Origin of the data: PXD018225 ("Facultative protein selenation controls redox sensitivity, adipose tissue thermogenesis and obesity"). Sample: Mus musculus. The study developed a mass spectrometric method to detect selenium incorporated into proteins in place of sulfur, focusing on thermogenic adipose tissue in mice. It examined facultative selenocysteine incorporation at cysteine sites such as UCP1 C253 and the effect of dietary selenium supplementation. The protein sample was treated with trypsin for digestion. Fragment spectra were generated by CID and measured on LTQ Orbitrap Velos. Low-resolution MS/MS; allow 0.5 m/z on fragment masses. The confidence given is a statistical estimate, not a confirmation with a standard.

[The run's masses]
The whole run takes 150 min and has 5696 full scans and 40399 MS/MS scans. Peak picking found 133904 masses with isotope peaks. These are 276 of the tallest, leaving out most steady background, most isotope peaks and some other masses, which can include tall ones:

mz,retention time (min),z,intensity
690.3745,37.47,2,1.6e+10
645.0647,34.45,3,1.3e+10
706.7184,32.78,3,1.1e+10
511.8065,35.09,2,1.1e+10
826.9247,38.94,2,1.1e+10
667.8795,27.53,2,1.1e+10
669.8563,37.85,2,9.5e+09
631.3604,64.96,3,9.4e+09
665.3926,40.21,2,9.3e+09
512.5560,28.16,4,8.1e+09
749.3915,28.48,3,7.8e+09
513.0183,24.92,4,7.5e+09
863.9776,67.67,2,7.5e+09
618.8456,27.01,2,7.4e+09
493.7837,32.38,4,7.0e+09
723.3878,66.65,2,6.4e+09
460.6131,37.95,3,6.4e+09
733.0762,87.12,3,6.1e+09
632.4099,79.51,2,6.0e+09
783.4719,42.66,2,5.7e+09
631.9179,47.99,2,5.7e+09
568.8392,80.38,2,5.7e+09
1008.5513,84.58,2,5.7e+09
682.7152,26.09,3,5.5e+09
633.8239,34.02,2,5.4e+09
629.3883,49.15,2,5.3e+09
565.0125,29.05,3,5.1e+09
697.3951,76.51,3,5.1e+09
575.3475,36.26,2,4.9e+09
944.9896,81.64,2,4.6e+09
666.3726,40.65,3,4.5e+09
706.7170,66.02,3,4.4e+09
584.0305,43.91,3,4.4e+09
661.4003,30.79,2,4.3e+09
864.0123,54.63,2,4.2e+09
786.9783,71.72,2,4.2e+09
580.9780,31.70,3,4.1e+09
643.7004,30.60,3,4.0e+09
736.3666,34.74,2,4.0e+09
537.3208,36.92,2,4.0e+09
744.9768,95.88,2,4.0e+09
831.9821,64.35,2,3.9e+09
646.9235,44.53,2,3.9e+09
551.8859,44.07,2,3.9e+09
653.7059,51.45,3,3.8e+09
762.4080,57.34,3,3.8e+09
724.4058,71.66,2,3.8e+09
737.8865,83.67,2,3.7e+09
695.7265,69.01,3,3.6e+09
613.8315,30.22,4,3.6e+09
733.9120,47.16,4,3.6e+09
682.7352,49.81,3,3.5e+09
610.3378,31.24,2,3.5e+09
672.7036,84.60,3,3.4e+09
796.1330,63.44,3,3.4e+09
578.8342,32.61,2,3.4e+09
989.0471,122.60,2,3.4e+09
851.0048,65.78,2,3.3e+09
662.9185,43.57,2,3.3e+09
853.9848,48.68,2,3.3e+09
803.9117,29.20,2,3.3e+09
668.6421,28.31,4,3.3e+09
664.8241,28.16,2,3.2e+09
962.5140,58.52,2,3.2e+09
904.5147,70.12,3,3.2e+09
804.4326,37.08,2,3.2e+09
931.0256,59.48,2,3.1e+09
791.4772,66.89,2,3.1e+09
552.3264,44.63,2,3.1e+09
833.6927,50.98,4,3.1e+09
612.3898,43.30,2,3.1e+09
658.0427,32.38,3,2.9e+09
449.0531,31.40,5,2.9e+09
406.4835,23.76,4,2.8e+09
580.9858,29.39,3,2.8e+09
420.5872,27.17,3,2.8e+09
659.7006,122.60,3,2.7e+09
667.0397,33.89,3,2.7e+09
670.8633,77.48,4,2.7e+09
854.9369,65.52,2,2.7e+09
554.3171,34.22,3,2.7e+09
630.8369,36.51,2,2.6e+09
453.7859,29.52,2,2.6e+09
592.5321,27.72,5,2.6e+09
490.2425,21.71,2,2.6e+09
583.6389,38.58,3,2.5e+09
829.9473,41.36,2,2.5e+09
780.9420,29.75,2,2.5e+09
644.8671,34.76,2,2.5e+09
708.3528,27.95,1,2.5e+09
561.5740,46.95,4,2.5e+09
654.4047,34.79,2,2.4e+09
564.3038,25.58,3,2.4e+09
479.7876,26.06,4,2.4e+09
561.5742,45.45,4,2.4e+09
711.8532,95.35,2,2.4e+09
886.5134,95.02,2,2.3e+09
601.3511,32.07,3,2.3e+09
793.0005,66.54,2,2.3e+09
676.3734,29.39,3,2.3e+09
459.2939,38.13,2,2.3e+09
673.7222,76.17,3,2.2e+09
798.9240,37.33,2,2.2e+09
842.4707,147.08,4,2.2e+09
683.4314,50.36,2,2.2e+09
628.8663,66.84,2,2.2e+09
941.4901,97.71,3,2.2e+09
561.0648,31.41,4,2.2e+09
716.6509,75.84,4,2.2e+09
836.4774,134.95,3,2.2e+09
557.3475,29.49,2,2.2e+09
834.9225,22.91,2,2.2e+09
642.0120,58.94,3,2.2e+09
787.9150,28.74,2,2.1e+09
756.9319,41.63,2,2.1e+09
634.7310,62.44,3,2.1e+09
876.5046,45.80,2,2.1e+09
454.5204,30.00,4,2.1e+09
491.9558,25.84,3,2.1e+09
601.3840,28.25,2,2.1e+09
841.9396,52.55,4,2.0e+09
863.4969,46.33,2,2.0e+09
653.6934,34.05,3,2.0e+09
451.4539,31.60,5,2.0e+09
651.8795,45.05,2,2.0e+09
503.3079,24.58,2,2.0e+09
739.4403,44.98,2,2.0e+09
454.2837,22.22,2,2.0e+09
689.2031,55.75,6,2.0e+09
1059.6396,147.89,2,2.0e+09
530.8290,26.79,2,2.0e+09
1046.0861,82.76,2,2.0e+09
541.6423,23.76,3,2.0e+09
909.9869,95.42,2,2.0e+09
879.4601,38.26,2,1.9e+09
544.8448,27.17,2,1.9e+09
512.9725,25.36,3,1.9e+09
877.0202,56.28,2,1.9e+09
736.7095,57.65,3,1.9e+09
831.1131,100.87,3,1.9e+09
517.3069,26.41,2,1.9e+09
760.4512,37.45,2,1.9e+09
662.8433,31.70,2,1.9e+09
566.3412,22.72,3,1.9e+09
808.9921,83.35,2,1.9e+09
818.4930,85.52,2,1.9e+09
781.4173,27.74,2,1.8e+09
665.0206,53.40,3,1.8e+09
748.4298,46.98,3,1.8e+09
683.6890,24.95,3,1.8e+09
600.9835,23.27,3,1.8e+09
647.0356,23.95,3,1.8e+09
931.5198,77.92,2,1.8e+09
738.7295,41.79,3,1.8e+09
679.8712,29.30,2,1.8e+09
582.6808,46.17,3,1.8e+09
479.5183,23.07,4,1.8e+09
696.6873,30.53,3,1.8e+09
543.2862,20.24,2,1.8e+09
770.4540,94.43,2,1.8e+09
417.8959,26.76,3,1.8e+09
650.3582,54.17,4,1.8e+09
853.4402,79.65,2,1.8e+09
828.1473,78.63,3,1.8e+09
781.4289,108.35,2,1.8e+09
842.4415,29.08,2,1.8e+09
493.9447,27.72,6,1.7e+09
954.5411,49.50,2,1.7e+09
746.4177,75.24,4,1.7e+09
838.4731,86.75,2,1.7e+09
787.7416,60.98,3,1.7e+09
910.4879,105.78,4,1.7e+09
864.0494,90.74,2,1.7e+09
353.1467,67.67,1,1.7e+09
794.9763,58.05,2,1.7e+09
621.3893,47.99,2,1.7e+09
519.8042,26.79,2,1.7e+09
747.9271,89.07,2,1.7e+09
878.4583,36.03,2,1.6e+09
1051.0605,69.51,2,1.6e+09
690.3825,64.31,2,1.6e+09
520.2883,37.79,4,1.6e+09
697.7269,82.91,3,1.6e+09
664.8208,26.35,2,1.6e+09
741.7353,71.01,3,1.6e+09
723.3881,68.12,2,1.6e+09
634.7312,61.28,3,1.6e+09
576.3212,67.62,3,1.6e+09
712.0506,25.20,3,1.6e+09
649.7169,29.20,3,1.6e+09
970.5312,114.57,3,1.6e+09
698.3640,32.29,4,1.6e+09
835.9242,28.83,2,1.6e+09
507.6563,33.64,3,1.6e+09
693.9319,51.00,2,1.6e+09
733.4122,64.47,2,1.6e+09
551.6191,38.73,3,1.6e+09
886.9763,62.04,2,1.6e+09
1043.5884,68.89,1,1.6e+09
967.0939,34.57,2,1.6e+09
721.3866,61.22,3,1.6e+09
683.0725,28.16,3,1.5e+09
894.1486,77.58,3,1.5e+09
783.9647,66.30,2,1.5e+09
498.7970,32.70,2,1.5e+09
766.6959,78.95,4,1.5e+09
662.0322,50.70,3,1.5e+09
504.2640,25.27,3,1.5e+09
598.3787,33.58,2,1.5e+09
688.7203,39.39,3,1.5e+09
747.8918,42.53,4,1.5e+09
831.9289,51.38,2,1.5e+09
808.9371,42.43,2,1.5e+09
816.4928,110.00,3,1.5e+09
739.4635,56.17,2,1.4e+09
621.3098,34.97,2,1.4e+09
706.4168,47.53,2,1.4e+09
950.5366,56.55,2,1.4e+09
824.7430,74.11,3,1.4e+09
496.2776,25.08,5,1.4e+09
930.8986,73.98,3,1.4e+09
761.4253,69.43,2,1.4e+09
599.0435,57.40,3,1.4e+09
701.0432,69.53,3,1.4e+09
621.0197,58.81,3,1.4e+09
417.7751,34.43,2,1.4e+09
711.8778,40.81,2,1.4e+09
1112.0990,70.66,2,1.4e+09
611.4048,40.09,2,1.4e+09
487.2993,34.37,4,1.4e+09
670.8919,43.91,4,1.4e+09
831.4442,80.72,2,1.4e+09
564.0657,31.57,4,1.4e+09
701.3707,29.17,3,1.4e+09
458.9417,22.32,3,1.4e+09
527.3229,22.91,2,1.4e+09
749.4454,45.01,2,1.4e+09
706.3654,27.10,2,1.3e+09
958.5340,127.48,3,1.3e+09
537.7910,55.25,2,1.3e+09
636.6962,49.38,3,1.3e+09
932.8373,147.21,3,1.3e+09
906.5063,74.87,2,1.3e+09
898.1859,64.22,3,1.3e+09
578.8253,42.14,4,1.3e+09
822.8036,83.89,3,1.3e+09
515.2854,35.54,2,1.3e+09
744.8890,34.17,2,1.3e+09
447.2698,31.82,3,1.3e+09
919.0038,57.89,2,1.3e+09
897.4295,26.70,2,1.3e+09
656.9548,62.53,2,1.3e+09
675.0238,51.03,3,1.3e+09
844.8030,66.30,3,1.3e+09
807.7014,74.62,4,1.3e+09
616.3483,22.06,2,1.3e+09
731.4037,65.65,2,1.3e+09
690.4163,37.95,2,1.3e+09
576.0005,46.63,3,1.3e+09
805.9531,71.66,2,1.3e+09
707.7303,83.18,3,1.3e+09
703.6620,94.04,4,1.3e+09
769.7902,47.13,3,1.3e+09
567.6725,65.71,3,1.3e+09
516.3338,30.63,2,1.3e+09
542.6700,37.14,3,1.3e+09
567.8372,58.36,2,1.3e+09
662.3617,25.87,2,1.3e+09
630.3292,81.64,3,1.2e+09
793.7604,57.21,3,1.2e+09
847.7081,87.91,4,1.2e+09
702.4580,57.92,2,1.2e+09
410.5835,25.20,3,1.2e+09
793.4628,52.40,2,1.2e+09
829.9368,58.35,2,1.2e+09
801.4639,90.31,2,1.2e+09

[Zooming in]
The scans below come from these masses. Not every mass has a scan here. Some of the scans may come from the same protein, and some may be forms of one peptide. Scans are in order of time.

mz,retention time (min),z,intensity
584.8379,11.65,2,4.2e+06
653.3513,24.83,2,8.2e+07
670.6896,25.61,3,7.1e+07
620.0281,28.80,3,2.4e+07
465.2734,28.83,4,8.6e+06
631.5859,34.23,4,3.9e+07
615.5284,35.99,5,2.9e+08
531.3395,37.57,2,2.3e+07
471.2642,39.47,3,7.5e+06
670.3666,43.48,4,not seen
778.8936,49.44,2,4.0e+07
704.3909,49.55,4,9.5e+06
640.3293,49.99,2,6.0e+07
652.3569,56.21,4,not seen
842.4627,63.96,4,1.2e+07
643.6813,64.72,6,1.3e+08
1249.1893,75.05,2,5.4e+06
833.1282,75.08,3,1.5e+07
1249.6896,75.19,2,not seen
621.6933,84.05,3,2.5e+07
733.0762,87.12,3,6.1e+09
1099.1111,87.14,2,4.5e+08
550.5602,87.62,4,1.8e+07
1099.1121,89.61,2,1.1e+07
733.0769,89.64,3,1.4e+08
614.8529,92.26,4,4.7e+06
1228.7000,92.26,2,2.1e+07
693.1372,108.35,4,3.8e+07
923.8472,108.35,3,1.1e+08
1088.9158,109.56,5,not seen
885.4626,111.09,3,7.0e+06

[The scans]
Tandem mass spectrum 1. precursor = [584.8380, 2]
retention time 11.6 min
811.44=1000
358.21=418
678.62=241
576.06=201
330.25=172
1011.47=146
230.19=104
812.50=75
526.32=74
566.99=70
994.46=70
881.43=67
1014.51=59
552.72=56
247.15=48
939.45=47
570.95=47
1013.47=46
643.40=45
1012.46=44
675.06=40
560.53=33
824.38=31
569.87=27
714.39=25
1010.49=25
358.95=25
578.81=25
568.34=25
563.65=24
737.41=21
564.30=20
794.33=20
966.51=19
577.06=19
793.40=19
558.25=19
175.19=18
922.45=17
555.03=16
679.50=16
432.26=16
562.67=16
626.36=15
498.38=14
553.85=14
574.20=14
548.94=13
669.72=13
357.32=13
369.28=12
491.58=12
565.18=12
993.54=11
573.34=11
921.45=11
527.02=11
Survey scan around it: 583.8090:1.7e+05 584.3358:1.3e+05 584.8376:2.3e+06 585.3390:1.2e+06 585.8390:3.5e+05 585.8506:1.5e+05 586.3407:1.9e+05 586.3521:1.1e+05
Interpreted peaks: [(811.44, "y9"), (358.21, "b1"), (576.06, "precursor-H2O²⁺"), (330.25, "a1"), (812.50, "y9+i"), (526.32, "b3"), (994.46, "b9"), (881.43, "b8"), (643.40, "y7"), (824.38, "b7"), (714.39, "y8"), (568.34, "y6-H2O"), (737.41, "b6"), (432.26, "y4")]
Top candidate: (tmt)-QPAGPGSGIR
Confidence in the match: 0.99
Source protein: Inactive C-alpha-formylglycine-generating enzyme 2 (Sumf2, Q8BPG6)

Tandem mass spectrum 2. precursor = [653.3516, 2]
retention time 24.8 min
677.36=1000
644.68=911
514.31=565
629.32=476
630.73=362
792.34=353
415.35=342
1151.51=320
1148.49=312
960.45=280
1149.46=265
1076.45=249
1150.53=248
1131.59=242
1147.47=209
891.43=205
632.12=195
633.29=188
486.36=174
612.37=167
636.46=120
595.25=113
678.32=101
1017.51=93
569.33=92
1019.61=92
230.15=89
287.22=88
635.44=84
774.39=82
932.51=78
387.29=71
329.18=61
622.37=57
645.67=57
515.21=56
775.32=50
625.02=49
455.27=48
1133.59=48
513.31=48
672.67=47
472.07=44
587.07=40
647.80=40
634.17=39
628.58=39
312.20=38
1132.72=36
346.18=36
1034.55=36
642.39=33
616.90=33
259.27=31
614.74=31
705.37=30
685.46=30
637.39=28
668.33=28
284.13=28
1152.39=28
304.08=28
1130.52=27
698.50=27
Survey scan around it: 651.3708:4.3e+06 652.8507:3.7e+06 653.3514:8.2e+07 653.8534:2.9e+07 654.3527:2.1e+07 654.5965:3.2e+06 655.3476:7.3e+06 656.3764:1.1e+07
Interpreted peaks: [(677.36, "b4"), (644.68, "precursor-H2O²⁺"), (514.31, "b3"), (629.32, "y5"), (792.34, "y6"), (415.35, "b2"), (960.45, "b6"), (1131.59, "b8"), (891.43, "y7"), (486.36, "a3"), (612.37, "y5-NH3"), (678.32, "b4+i"), (1017.51, "b7"), (1019.61, "y8"), (287.22, "b1"), (774.39, "b5"), (932.51, "a6"), (387.29, "a2"), (329.18, "y3-NH3"), (1132.72, "b8+i"), (346.18, "y3"), (259.27, "a1")]
Top candidate: (tmt)-GQVYPWGNR
Confidence in the match: 0.99
Source protein: Inactive C-alpha-formylglycine-generating enzyme 2 (Sumf2, Q8BPG6)

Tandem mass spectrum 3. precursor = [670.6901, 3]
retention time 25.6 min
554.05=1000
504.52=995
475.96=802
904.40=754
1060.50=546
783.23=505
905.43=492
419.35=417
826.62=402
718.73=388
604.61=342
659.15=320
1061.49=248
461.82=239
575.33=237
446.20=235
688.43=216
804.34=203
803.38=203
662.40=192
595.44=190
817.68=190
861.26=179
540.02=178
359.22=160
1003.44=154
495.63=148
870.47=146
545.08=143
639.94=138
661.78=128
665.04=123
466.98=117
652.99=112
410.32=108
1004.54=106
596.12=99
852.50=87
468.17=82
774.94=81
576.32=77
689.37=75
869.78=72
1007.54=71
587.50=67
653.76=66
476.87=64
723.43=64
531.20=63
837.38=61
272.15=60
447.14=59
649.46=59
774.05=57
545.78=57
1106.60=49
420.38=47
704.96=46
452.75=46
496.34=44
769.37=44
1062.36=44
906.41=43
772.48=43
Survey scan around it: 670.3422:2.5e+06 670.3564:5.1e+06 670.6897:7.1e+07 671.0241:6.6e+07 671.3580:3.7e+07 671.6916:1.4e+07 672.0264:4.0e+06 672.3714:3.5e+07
Interpreted peaks: [(554.05, "b9²⁺"), (504.52, "b8²⁺"), (475.96, "b7²⁺"), (904.40, "y8"), (1060.50, "y10"), (783.23, "b13²⁺"), (905.43, "y8+i"), (419.35, "b6²⁺"), (826.62, "b14²⁺"), (718.73, "b12²⁺"), (604.61, "b10²⁺"), (1061.49, "y10+i"), (575.33, "y5"), (446.20, "y4"), (688.43, "y6"), (803.38, "y7"), (595.44, "b10-H2O²⁺"), (359.22, "y3"), (1003.44, "y9"), (661.78, "b11²⁺"), (665.04, "precursor-H2O³⁺"), (652.99, "b11-H2O²⁺"), (1004.54, "y9+i"), (576.32, "y5+i"), (689.37, "y6+i"), (1007.54, "b8"), (587.50, "y11²⁺"), (837.38, "b6"), (272.15, "y2"), (447.14, "y4+i"), (774.05, "b13-H2O²⁺"), (1106.60, "b9"), (452.75, "y8²⁺")]
Top candidate: (tmt)-HTPTGNLGVTDLESSPR
Confidence in the match: 0.99
Source protein: Serine/threonine-protein kinase VRK2 (Vrk2, Q8BN21)

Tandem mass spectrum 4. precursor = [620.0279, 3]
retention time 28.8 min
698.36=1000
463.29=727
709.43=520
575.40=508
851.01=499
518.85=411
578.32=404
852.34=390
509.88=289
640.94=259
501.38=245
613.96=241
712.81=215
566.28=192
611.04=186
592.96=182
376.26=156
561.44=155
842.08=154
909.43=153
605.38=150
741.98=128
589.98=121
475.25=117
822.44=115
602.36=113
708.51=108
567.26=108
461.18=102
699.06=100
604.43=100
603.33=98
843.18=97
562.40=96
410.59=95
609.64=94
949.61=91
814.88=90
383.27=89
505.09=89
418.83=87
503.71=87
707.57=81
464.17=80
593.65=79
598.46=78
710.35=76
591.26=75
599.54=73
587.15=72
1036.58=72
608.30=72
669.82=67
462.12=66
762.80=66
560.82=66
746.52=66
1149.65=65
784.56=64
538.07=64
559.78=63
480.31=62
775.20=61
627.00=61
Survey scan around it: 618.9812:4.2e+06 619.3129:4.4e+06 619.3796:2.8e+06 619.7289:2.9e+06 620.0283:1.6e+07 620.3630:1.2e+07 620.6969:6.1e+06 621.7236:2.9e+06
Interpreted peaks: [(698.36, "b10²⁺"), (463.29, "y2"), (709.43, "y4"), (575.40, "b8²⁺"), (518.85, "b7²⁺"), (578.32, "y3"), (509.88, "b7-H2O²⁺"), (640.94, "b9²⁺"), (376.26, "y1"), (909.43, "y6"), (741.98, "b11²⁺"), (475.25, "b6²⁺"), (822.44, "y5"), (949.61, "b6"), (383.27, "b4²⁺"), (418.83, "b5²⁺"), (464.17, "y2+i"), (710.35, "y4+i"), (1036.58, "b7"), (746.52, "y11²⁺"), (1149.65, "b8")]
Top candidate: (tmt)-HRLEAISIMDSK(tmt)
Confidence in the match: 0.99
Source protein: Valine--tRNA ligase (Vars1, Q9Z1Q9)

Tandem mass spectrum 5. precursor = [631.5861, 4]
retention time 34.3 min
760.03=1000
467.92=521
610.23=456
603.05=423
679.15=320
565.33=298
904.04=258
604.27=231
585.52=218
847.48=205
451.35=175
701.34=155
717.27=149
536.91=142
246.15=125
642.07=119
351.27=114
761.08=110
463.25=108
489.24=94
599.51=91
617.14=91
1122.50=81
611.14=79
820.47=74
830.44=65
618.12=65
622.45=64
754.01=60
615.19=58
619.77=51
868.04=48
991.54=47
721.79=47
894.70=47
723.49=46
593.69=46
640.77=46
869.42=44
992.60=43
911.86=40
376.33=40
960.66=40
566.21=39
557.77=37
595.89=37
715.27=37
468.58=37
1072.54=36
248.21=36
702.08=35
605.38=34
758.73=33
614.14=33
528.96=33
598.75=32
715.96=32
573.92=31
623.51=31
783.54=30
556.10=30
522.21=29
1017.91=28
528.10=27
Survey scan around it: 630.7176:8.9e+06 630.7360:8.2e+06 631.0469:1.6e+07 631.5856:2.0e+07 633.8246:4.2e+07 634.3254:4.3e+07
Interpreted peaks: no ion series assigned
Top candidate: not identified

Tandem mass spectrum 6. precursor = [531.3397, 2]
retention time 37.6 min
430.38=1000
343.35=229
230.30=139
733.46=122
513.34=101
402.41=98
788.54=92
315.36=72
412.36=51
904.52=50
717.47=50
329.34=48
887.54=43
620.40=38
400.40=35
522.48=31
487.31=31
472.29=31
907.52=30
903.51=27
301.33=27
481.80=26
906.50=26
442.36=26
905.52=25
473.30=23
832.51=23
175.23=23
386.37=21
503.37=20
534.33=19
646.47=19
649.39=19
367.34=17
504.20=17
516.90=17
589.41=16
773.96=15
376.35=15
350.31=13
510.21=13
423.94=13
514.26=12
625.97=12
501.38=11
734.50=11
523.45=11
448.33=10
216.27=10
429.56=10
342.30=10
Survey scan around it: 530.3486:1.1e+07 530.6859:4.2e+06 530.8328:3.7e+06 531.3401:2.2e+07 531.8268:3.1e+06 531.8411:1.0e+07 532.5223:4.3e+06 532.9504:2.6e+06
Interpreted peaks: [(733.46, "y7"), (788.54, "b6"), (717.47, "b5"), (329.34, "b1"), (887.54, "b7"), (620.40, "y6"), (522.48, "precursor-H2O²⁺"), (301.33, "a1"), (442.36, "b2"), (175.23, "y1"), (646.47, "b4"), (734.50, "y7+i")]
Top candidate: (tmt)-VLFGAAVR
Confidence in the match: 0.99
Source protein: Pre-rRNA-processing protein TSR2 homolog (Tsr2, Q8C8T8)

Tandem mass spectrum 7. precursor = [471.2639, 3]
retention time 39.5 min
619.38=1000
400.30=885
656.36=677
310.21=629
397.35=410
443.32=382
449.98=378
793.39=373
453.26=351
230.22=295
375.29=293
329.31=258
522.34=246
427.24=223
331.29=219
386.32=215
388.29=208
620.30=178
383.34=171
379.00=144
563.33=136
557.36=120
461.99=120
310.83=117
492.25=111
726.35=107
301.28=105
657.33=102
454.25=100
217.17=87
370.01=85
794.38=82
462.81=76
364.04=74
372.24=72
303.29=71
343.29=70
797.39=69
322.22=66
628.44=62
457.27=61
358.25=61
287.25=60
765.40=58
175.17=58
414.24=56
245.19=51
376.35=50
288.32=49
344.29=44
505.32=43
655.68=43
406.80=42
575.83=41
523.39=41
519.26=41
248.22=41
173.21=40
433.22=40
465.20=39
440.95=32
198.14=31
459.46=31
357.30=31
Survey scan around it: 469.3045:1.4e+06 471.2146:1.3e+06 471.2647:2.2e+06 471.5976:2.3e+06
Interpreted peaks: [(619.38, "y5 or b8²⁺"), (656.36, "b3"), (310.21, "y5²⁺"), (397.35, "b4²⁺"), (793.39, "b4"), (375.29, "y3"), (522.34, "y4"), (388.29, "b4-H2O²⁺"), (379.00, "y6²⁺"), (557.36, "b2"), (301.28, "y5-H2O²⁺"), (657.33, "b3+i"), (794.38, "b4+i"), (628.44, "a3"), (358.25, "y3-NH3"), (175.17, "y1"), (245.19, "y2-NH3"), (376.35, "y3+i"), (505.32, "y4-NH3"), (575.83, "b7²⁺"), (523.39, "y4+i"), (519.26, "b6²⁺"), (357.30, "y3-H2O")]
Top candidate: (tmt)-C(nem)VVHPFLSR
Confidence in the match: 0.99
Source protein: Valine--tRNA ligase (Vars1, Q9Z1Q9)

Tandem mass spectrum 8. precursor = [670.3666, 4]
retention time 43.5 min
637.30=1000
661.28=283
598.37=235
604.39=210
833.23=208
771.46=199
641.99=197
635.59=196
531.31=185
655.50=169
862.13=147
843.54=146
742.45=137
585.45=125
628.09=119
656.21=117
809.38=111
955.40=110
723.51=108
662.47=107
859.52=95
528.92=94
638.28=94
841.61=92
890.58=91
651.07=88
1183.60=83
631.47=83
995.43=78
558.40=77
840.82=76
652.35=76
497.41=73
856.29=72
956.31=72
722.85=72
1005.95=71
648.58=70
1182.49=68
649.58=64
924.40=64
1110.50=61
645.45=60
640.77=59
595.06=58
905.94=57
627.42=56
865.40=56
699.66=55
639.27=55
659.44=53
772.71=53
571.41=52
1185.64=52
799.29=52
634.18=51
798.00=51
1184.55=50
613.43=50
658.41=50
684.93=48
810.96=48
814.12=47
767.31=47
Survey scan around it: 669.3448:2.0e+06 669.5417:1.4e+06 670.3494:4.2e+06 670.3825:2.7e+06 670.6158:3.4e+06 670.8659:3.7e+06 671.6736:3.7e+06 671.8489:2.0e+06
Interpreted peaks: [(531.31, "y4"), (843.54, "b11²⁺"), (890.58, "y13²⁺"), (558.40, "b4"), (767.31, "y6")]
Top candidate: (tmt)-VTGAIC(nem)VNSK(tmt)EPEVHLENR
Confidence in the match: 0.90
Source protein: Angiopoietin-related protein 2 (Angptl2, Q9R045)

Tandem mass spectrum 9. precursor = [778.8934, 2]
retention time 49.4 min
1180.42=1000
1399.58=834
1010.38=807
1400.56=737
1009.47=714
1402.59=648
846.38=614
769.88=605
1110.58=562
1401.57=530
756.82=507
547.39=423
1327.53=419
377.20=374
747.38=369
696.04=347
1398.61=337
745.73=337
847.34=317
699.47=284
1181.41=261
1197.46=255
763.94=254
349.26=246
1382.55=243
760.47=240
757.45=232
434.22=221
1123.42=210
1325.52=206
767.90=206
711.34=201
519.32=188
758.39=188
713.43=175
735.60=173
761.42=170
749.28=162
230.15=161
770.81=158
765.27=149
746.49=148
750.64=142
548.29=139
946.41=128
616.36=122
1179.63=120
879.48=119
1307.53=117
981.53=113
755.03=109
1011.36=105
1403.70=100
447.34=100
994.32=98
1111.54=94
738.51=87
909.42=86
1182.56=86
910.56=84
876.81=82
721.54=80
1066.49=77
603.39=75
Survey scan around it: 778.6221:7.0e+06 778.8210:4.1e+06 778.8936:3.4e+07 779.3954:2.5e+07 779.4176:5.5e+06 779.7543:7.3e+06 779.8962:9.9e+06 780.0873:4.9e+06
Interpreted peaks: [(1180.42, "y10"), (1010.38, "y8"), (1009.47, "b6"), (846.38, "b5"), (769.88, "precursor-H2O²⁺"), (1110.58, "b7"), (547.39, "b3"), (377.20, "b1"), (747.38, "a4"), (847.34, "b5+i"), (1181.41, "y10+i"), (1197.46, "b8"), (349.26, "a1"), (1382.55, "b10"), (757.45, "b4-H2O"), (434.22, "b2"), (1123.42, "y9"), (1325.52, "b9"), (711.34, "y6"), (519.32, "a3"), (765.27, "y7-NH3"), (1179.63, "b8-H2O"), (1307.53, "b9-H2O"), (1011.36, "y8+i"), (447.34, "y4"), (1111.54, "b7+i")]
Top candidate: (tmt)-FGLC(nem)AYTSQGR
Confidence in the match: 0.99
Source protein: Valine--tRNA ligase (Vars1, Q9Z1Q9)

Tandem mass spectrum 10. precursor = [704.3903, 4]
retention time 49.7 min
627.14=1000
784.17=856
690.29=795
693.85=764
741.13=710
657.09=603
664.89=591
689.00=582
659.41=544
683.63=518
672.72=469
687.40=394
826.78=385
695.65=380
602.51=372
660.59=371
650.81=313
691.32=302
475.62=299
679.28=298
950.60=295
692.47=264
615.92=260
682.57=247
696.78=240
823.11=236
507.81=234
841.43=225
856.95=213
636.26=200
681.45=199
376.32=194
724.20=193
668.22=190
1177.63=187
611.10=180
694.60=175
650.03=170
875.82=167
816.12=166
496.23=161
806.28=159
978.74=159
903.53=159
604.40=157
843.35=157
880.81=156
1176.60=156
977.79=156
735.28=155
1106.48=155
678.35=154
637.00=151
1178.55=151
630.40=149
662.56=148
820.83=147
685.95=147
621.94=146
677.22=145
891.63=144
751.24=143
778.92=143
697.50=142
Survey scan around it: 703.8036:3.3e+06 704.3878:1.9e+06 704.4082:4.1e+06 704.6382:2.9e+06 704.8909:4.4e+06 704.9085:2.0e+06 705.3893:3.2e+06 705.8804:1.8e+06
Interpreted peaks: no ion series assigned
Top candidate: none found

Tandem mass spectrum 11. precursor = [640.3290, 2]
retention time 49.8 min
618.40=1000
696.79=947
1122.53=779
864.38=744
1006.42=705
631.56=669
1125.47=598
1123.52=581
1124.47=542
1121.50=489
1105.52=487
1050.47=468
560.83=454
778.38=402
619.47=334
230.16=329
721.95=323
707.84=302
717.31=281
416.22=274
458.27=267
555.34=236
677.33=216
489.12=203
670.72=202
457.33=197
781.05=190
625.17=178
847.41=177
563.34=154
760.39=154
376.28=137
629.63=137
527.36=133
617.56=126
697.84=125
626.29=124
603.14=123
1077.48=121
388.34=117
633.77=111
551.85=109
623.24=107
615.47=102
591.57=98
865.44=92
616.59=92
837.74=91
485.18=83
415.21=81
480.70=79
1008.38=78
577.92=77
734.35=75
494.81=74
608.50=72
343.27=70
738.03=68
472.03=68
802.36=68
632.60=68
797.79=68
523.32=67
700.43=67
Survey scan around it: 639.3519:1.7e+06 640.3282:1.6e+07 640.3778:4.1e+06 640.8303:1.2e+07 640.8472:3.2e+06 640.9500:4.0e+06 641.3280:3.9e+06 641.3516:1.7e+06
Interpreted peaks: [(864.38, "y6"), (1006.42, "b5"), (631.56, "precursor-H2O²⁺"), (1105.52, "b6"), (778.38, "b4"), (717.31, "y5"), (416.22, "b1"), (677.33, "b3"), (563.34, "b2"), (760.39, "b4-H2O"), (603.14, "y4"), (1077.48, "a6"), (388.34, "a1"), (865.44, "y6+i"), (485.18, "y3-NH3"), (700.43, "y5-NH3")]
Top candidate: (tmt)-WFNTC(nem)VR
Confidence in the match: 0.99
Source protein: Valine--tRNA ligase (Vars1, Q9Z1Q9)

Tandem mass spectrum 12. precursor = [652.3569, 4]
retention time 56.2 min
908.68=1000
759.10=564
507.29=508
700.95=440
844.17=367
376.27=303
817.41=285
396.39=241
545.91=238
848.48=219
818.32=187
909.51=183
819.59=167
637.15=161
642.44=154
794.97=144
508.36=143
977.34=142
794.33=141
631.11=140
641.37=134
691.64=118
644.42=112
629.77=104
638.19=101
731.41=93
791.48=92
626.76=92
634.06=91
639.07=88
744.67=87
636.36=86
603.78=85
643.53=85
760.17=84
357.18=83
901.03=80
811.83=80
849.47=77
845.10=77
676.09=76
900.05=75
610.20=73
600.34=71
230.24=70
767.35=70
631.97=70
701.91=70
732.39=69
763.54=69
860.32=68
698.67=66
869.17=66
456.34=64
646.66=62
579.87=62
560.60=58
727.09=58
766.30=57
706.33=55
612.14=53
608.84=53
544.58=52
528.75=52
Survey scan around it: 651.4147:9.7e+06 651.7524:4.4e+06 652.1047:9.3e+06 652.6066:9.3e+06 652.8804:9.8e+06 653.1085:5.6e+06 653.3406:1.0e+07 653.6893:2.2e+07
Interpreted peaks: [(908.68, "b12²⁺"), (759.10, "b9²⁺"), (507.29, "y2"), (700.95, "b14³⁺"), (844.17, "b11²⁺"), (376.27, "y1"), (396.39, "y4²⁺"), (545.91, "y7²⁺"), (637.15, "b7²⁺"), (508.36, "y2+i"), (977.34, "b13²⁺"), (794.33, "b10²⁺"), (731.41, "b4"), (791.48, "y4"), (744.67, "b15³⁺"), (636.36, "y3-H2O"), (603.78, "y8²⁺"), (600.34, "b3")]
Top candidate: (tmt)-LEQMPSK(tmt)EDAVEHFMK(tmt)
Confidence in the match: 0.95
Source protein: Poly [ADP-ribose] polymerase (Parp1, Q921K2)

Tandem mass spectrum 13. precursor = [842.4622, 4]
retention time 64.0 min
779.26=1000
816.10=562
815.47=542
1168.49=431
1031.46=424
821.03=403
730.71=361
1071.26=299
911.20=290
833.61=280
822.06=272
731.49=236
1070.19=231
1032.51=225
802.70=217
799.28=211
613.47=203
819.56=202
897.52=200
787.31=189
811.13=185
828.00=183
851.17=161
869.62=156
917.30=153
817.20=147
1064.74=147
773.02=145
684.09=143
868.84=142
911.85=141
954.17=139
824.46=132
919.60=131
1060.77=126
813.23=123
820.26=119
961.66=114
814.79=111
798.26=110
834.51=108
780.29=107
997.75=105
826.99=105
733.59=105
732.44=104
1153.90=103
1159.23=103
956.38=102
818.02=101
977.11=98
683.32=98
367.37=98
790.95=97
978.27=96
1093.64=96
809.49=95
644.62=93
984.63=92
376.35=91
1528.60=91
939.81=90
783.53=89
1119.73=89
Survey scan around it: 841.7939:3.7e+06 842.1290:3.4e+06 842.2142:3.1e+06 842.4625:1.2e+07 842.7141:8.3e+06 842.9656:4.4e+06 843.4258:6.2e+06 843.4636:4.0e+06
Interpreted peaks: [(779.26, "y17³⁺"), (815.47, "y11²⁺"), (1168.49, "y17²⁺ or b9-NH3"), (1031.46, "b7"), (730.71, "y9²⁺"), (833.61, "b12²⁺"), (1032.51, "b7+i"), (613.47, "y13³⁺"), (897.52, "b14²⁺"), (851.17, "y12²⁺"), (917.30, "b6"), (868.84, "b13²⁺"), (954.17, "b15²⁺"), (824.46, "b12-H2O²⁺"), (919.60, "y13²⁺"), (1060.77, "y5"), (961.66, "y4"), (997.75, "b23³⁺"), (733.59, "y2"), (1153.90, "b19²⁺"), (977.11, "y14²⁺"), (367.37, "y2²⁺"), (644.62, "y7²⁺"), (376.35, "y1"), (1528.60, "b11"), (1119.73, "y16²⁺")]
Top candidate: (tmt)-GETTLWNPGC(nem)DHAGIATQVVVEK(tmt)K(tmt) isolated at M+1
Confidence in the match: 0.99
Source protein: Valine--tRNA ligase (Vars1, Q9Z1Q9)

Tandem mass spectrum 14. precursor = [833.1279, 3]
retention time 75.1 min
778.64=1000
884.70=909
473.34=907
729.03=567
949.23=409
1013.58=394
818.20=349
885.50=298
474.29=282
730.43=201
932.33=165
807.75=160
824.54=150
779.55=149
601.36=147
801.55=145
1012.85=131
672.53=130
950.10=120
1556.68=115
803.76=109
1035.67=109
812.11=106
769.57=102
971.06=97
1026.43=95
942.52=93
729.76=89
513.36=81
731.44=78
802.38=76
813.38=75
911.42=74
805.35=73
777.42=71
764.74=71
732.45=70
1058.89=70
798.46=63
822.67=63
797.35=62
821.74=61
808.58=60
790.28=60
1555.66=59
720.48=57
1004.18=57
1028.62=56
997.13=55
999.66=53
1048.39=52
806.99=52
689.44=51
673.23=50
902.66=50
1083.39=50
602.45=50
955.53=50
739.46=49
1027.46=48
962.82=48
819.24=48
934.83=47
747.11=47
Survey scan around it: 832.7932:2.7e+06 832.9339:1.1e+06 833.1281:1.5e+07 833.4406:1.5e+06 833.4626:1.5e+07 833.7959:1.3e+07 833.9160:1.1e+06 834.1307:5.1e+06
Interpreted peaks: [(778.64, "b13²⁺"), (884.70, "b15²⁺"), (473.34, "y2"), (729.03, "b12²⁺"), (949.23, "b16²⁺"), (474.29, "y2+i"), (730.43, "y4"), (601.36, "y3"), (1012.85, "b17²⁺"), (672.53, "b11²⁺"), (769.57, "b13-H2O²⁺"), (1026.43, "b8"), (942.52, "y6"), (513.36, "b3"), (731.44, "y4+i"), (911.42, "b7"), (1555.66, "b13"), (1004.18, "b17-H2O²⁺"), (1028.62, "y17²⁺"), (1083.39, "b9"), (602.45, "y3+i"), (739.46, "b5"), (1027.46, "b8+i")]
Top candidate: (tmt)-DPAPETADGPYLVIVEQPK(tmt)
Confidence in the match: 0.99
Source protein: Nuclear factor NF-kappa-B p100 subunit (Nfkb2, Q9WTK5)

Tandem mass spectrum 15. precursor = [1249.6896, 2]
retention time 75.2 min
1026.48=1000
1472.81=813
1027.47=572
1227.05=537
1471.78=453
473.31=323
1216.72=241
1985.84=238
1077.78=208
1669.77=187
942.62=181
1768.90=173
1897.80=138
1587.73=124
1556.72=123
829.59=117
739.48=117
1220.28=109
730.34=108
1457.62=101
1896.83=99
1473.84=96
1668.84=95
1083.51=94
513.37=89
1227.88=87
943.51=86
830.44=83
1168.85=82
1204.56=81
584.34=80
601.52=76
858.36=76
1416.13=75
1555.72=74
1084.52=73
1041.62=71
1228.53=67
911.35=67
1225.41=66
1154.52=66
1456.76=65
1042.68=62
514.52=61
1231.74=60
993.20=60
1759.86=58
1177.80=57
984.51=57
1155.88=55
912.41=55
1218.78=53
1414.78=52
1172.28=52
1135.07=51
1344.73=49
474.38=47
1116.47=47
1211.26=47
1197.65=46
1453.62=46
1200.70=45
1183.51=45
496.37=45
Interpreted peaks: [(1026.48, "b8"), (1027.47, "b8+i"), (1471.78, "y11"), (473.31, "y2"), (942.62, "y6"), (1897.80, "b16+i"), (829.59, "y5 or y13²⁺"), (739.48, "b5"), (730.34, "y4"), (1896.83, "b16"), (1668.84, "b14"), (1083.51, "b9"), (513.37, "b3"), (943.51, "y6+i"), (584.34, "y3-NH3"), (601.52, "y3"), (1555.72, "b13"), (1084.52, "b9+i"), (1041.62, "y7"), (911.35, "b7"), (1154.52, "y8"), (1456.76, "b12"), (993.20, "y16²⁺"), (1414.78, "y10"), (474.38, "y2+i")]
Top candidate: (tmt)-DPAPETADGPYLVIVEQPK(tmt) isolated at M+1
Confidence in the match: 0.99
Source protein: Nuclear factor NF-kappa-B p100 subunit (Nfkb2, Q9WTK5)

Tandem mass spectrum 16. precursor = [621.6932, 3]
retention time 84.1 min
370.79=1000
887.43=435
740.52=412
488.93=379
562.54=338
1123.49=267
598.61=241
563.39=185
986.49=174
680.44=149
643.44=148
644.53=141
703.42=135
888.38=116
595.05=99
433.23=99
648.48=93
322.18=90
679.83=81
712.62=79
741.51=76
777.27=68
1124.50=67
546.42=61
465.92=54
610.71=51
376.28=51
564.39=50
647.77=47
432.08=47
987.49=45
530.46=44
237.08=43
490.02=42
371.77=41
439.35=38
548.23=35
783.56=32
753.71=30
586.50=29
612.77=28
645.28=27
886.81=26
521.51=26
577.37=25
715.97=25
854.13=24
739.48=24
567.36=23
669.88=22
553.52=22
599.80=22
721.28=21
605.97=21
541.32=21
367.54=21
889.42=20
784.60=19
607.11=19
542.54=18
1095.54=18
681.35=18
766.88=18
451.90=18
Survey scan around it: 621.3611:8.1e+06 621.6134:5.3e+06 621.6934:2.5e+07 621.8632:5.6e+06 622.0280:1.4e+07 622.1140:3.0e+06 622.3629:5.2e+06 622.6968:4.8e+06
Interpreted peaks: [(370.79, "y5²⁺"), (887.43, "b5"), (740.52, "y5"), (488.93, "y7²⁺"), (562.54, "b7²⁺"), (1123.49, "b7"), (986.49, "b6"), (643.44, "y4"), (888.38, "b5+i"), (433.23, "y2"), (322.18, "y4²⁺"), (741.51, "y5+i"), (1124.50, "b7+i"), (376.28, "y1"), (987.49, "b6+i"), (439.35, "y6²⁺"), (715.97, "b10²⁺")]
Top candidate: (tmt)-TFFFDVHPPLGK(tmt)
Confidence in the match: 0.99
Source protein: Protein O-mannosyl-transferase 2 (Pomt2, Q8BGQ4)

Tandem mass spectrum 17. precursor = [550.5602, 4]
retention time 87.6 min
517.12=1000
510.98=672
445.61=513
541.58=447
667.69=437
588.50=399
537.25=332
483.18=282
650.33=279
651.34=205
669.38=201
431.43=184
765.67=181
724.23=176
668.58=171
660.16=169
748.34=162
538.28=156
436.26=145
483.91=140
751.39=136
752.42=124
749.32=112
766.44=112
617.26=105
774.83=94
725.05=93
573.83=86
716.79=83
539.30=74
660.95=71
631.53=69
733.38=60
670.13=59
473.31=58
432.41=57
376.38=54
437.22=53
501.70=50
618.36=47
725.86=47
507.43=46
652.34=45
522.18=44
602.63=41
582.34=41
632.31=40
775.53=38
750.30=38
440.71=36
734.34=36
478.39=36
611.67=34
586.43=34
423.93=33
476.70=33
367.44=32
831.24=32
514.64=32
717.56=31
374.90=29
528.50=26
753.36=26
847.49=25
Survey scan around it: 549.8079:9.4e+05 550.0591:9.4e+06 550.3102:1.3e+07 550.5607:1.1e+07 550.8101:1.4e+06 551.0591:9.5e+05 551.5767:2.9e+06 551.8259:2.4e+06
Interpreted peaks: [(667.69, "b8²⁺"), (537.25, "y4"), (650.33, "y5"), (669.38, "y9²⁺"), (724.23, "b9²⁺"), (748.34, "b5"), (538.28, "y4+i"), (436.26, "y3"), (751.39, "y6"), (617.26, "b4"), (733.38, "y6-H2O"), (437.22, "y3+i"), (618.36, "b4+i")]
Top candidate: (tmt)-NASDMIDK(tmt)LTLTFNR isolated at M+2
Confidence in the match: 0.98
Source protein: ATP synthase F(1) complex subunit gamma, mitochondrial (Atp5f1c, Q91VR2)

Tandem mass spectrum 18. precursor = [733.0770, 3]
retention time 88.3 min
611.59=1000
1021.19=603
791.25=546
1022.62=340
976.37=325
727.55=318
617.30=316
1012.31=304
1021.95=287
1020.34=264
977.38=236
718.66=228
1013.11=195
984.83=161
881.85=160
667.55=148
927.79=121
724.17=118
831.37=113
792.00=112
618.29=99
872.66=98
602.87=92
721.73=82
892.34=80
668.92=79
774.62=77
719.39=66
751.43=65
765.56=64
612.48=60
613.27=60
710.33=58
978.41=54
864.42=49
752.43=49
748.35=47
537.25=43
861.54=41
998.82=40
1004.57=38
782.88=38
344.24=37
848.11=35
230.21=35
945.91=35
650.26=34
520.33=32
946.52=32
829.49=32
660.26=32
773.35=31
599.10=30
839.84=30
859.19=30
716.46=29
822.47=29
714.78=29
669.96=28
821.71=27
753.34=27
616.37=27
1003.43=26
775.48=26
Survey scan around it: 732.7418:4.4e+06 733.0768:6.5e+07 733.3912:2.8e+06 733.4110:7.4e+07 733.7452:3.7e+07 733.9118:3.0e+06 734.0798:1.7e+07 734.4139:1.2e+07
Interpreted peaks: [(611.59, "y8²⁺"), (791.25, "y11²⁺"), (976.37, "b7"), (617.30, "b4"), (1012.31, "b14²⁺"), (977.38, "b7+i"), (881.85, "b12²⁺"), (667.55, "b8²⁺"), (927.79, "y14²⁺"), (724.17, "b9²⁺"), (831.37, "b11²⁺"), (618.29, "b4+i"), (872.66, "b12-H2O²⁺"), (602.87, "y8-NH3²⁺ or y8-H2O²⁺"), (668.92, "y9²⁺"), (774.62, "b10²⁺"), (751.43, "y6"), (864.42, "y7"), (748.35, "b5"), (537.25, "y4"), (861.54, "b6"), (344.24, "b1"), (650.26, "y5")]
Top candidate: (tmt)-NASDMIDK(tmt)LTLTFNR
Confidence in the match: 0.99
Source protein: ATP synthase F(1) complex subunit gamma, mitochondrial (Atp5f1c, Q91VR2)

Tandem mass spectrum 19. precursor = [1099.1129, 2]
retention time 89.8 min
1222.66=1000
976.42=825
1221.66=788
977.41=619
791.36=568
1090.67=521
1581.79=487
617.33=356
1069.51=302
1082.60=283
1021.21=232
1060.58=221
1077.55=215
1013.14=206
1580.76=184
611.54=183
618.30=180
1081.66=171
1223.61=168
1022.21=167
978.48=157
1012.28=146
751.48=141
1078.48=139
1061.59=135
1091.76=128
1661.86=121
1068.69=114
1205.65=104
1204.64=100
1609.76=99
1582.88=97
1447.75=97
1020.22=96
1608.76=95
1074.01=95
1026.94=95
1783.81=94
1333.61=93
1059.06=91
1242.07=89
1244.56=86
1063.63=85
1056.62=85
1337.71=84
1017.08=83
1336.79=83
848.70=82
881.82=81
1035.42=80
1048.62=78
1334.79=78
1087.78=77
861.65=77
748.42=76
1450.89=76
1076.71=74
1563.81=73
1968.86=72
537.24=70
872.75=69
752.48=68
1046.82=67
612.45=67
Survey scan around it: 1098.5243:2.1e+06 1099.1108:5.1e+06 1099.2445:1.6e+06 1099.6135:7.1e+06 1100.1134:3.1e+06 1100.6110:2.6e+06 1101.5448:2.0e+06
Same neutral mass as scan 18, in a different charge state, but 2 min later. Recurring here: scan 18's b5, b6, b7, b14²⁺, y4, y6, y8²⁺ and y11²⁺.
Interpreted peaks: [(976.42, "b7"), (1221.66, "y8"), (977.41, "b7+i"), (791.36, "y11²⁺"), (617.33, "b4"), (1580.76, "y11"), (611.54, "y8²⁺"), (618.30, "b4+i"), (1012.28, "b14²⁺"), (751.48, "y6"), (1204.64, "y8-NH3"), (1333.61, "b8"), (1337.71, "y9+i"), (1336.79, "y9"), (848.70, "y12²⁺"), (1334.79, "b8+i"), (861.65, "b6"), (748.42, "b5"), (1563.81, "y11-NH3"), (537.24, "y4"), (752.48, "y6+i")]
Top candidate: (tmt)-NASDMIDK(tmt)LTLTFNR
Confidence in the match: 0.99
Source protein: ATP synthase F(1) complex subunit gamma, mitochondrial (Atp5f1c, Q91VR2)

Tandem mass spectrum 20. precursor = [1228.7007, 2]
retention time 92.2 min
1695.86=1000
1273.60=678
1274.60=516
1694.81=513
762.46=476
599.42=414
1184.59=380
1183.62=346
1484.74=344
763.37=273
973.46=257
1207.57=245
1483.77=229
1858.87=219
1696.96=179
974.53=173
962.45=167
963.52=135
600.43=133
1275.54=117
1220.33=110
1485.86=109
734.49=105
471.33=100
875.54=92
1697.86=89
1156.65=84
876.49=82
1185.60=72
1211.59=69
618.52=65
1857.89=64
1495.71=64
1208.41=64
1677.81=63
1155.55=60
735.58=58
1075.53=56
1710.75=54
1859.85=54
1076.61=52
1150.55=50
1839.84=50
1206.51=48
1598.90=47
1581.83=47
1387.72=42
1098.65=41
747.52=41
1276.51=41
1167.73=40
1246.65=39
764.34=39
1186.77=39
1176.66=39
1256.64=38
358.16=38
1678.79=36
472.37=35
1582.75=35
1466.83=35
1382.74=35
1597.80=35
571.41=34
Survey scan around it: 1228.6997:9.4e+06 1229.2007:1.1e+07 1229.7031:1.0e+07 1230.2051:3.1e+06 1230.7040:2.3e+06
Interpreted peaks: [(1273.60, "y10"), (1274.60, "y10+i"), (1694.81, "y14"), (762.46, "b4"), (599.42, "b3"), (1183.62, "b8"), (763.37, "b4+i"), (973.46, "b6"), (1483.77, "y12"), (974.53, "b6+i"), (962.45, "y7"), (600.43, "b3+i"), (734.49, "a4"), (471.33, "b2"), (875.54, "y6"), (618.52, "y3"), (1857.89, "y15"), (1677.81, "y14-NH3"), (1155.55, "a8"), (1075.53, "y8"), (1839.84, "y15-H2O"), (1581.83, "b12"), (747.52, "y4"), (1176.66, "y9"), (1256.64, "y10-NH3"), (1678.79, "y14-NH3+i"), (472.37, "b2+i"), (1582.75, "b12+i"), (1597.80, "y13"), (571.41, "a3")]
Top candidate: (tmt)-QLQYPNPLPTLSGAELEK(tmt)
Confidence in the match: 0.99
Source protein: Vam6/Vps39-like protein (Vps39, Q8R5L3)

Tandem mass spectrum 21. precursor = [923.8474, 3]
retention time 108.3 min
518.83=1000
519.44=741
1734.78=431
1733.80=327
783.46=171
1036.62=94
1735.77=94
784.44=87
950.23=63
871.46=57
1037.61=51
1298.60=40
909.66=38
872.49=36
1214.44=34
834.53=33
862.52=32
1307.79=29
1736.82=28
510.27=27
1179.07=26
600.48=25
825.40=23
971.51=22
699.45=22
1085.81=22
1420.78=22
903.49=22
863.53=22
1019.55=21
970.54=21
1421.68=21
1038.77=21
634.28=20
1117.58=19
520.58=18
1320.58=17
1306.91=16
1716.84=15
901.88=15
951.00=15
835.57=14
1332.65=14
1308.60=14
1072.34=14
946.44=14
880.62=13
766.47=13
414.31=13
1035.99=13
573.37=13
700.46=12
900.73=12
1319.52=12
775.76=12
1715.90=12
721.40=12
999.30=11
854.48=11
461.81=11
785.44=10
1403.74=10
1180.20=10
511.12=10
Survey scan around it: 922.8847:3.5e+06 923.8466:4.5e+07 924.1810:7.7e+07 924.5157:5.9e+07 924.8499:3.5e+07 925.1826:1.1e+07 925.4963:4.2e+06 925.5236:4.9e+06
Interpreted peaks: [(518.83, "y9²⁺"), (1734.78, "b14+i"), (1733.80, "b14"), (783.46, "y7"), (1036.62, "y9"), (784.44, "y7+i"), (950.23, "y17²⁺"), (871.46, "b6"), (1037.61, "y9+i"), (872.49, "b6+i"), (1214.44, "y22²⁺"), (1179.07, "y21²⁺"), (600.48, "b3"), (699.45, "b4"), (1085.81, "y20²⁺"), (1420.78, "b11"), (1019.55, "y9-NH3"), (970.54, "b7"), (1421.68, "b11+i"), (414.31, "b2"), (700.46, "b4+i")]
Top candidate: (tmt)-LAWVGDVFTTTPTDPRPLTSPLR
Confidence in the match: 0.99
Source protein: Protein PRRC2A (Prrc2a, Q7TSC1)

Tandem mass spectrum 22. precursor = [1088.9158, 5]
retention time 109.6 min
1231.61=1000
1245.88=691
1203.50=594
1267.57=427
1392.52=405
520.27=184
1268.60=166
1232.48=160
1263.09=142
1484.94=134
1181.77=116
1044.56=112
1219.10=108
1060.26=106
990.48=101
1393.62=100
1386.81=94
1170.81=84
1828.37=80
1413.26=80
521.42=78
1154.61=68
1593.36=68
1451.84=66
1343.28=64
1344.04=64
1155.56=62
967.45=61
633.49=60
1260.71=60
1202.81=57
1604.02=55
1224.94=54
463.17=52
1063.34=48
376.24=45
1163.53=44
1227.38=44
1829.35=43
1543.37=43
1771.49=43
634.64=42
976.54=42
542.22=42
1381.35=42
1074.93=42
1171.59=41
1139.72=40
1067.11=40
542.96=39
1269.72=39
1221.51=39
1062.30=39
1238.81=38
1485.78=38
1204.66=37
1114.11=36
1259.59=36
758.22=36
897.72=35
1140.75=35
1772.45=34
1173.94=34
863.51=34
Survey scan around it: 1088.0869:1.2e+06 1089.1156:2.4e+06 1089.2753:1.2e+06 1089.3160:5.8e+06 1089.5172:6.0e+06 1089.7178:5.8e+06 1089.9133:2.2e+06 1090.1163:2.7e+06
Interpreted peaks: [(1267.57, "b9"), (520.27, "y3"), (1268.60, "b9+i"), (990.48, "y6"), (1413.26, "b32³⁺"), (521.42, "y3+i"), (1154.61, "b8"), (1155.56, "b8+i"), (633.49, "y4"), (463.17, "y2"), (376.24, "y1"), (863.51, "b5")]
Top candidate: (tmt)-GYIWNYGAIPQTWEDPGHSDK(tmt)HTGC(nem)C(nem)GDNDPIDVC(nem)EIGSK(tmt)
Confidence in the match: 0.90
Source protein: Inorganic pyrophosphatase (Ppa1, Q9D819)

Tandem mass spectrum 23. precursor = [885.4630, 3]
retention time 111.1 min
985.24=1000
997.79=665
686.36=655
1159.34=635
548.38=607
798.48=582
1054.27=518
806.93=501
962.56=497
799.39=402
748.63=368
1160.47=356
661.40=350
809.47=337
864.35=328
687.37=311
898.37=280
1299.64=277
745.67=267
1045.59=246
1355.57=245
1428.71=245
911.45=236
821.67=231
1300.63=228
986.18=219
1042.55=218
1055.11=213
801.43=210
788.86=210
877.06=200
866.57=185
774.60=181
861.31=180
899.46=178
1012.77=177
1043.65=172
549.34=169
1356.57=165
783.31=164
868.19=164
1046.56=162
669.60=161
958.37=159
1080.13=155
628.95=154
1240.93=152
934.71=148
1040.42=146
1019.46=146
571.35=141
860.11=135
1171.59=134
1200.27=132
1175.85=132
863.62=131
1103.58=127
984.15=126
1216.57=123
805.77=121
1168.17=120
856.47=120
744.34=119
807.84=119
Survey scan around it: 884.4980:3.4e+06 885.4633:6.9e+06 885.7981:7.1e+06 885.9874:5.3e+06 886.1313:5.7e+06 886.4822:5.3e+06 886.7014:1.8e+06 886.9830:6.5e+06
Interpreted peaks: [(985.24, "y16²⁺"), (997.79, "b15²⁺"), (686.36, "b4"), (1159.34, "b18²⁺ or b8"), (548.38, "y4"), (798.48, "y6"), (1054.27, "b16²⁺"), (806.93, "b12²⁺"), (748.63, "y12²⁺"), (661.40, "y5"), (687.37, "b4+i"), (898.37, "b6"), (1299.64, "y10"), (1045.59, "b7"), (1355.57, "b10"), (911.45, "y7"), (1300.63, "y10+i"), (1042.55, "y8 or y17²⁺"), (899.46, "b6+i"), (549.34, "y4+i"), (1356.57, "b10+i"), (783.31, "b5"), (1046.56, "b7+i"), (1240.93, "b19²⁺"), (571.35, "b3"), (1171.59, "y9"), (863.62, "b13-H2O²⁺"), (805.77, "y13²⁺")]
Top candidate: (tmt)-NLNDPDFNPVQEMIHLPIYR
Confidence in the match: 0.99
Source protein: E3 ubiquitin-protein ligase MARCHF6 (Marchf6, Q6ZQ89)

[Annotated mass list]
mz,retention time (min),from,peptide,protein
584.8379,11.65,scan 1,(tmt)-QPAGPGSGIR,Sumf2
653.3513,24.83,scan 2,(tmt)-GQVYPWGNR,Sumf2
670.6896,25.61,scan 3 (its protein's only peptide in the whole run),(tmt)-HTPTGNLGVTDLESSPR,Vrk2 (rests on one peptide)
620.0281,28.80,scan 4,(tmt)-HRLEAISIMDSK(tmt),Vars1
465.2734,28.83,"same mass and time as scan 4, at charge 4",(tmt)-HRLEAISIMDSK(tmt),Vars1
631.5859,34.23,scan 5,no label,-
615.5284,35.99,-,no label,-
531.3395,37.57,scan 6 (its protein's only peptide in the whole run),(tmt)-VLFGAAVR,Tsr2 (rests on one peptide)
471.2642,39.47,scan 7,(tmt)-C(nem)VVHPFLSR,Vars1
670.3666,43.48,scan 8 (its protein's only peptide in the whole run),(tmt)-VTGAIC(nem)VNSK(tmt)EPEVHLENR,Angptl2 (rests on one peptide)
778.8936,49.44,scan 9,(tmt)-FGLC(nem)AYTSQGR,Vars1
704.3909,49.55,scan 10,no label,-
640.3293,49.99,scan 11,(tmt)-WFNTC(nem)VR,Vars1
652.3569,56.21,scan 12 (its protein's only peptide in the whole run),(tmt)-LEQMPSK(tmt)EDAVEHFMK(tmt),Parp1 (rests on one peptide)
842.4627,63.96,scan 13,(tmt)-GETTLWNPGC(nem)DHAGIATQVVVEK(tmt)K(tmt) isolated at M+1,Vars1
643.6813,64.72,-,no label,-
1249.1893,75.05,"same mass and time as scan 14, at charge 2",(tmt)-DPAPETADGPYLVIVEQPK(tmt),Nfkb2
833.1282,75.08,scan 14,(tmt)-DPAPETADGPYLVIVEQPK(tmt),Nfkb2
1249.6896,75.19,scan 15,(tmt)-DPAPETADGPYLVIVEQPK(tmt) isolated at M+1,Nfkb2
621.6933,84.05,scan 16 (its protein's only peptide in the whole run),(tmt)-TFFFDVHPPLGK(tmt),Pomt2 (rests on one peptide)
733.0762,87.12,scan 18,(tmt)-NASDMIDK(tmt)LTLTFNR,Atp5f1c
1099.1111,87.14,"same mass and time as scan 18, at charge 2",(tmt)-NASDMIDK(tmt)LTLTFNR,Atp5f1c
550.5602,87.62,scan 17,(tmt)-NASDMIDK(tmt)LTLTFNR isolated at M+2,Atp5f1c
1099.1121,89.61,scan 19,(tmt)-NASDMIDK(tmt)LTLTFNR,Atp5f1c
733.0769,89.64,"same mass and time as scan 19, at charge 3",(tmt)-NASDMIDK(tmt)LTLTFNR,Atp5f1c
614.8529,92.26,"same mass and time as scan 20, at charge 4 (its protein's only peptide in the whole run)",(tmt)-QLQYPNPLPTLSGAELEK(tmt),Vps39 (rests on one peptide)
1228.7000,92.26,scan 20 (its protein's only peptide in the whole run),(tmt)-QLQYPNPLPTLSGAELEK(tmt),Vps39 (rests on one peptide)
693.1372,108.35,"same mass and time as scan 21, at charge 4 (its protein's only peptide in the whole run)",(tmt)-LAWVGDVFTTTPTDPRPLTSPLR,Prrc2a (rests on one peptide)
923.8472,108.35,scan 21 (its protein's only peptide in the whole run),(tmt)-LAWVGDVFTTTPTDPRPLTSPLR,Prrc2a (rests on one peptide)
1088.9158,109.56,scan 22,(tmt)-GYIWNYGAIPQTWEDPGHSDK(tmt)HTGC(nem)C(nem)GDNDPIDVC(nem)EIGSK(tmt),Ppa1
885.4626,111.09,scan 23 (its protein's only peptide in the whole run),(tmt)-NLNDPDFNPVQEMIHLPIYR,Marchf6 (rests on one peptide)

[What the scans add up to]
- Scans 1 and 2: 2 peptides of Inactive C-alpha-formylglycine-generating enzyme 2 (Sumf2, Q8BPG6). These scans cover residues 135-144 and 186-194 of its 308 residues.
- Scans 4, 7, 9, 11 and 13: 5 peptides of Valine--tRNA ligase (Vars1, Q9Z1Q9). These scans cover residues 190-196, 371-394, 562-570, 606-617 and 923-933 of its 1263 residues.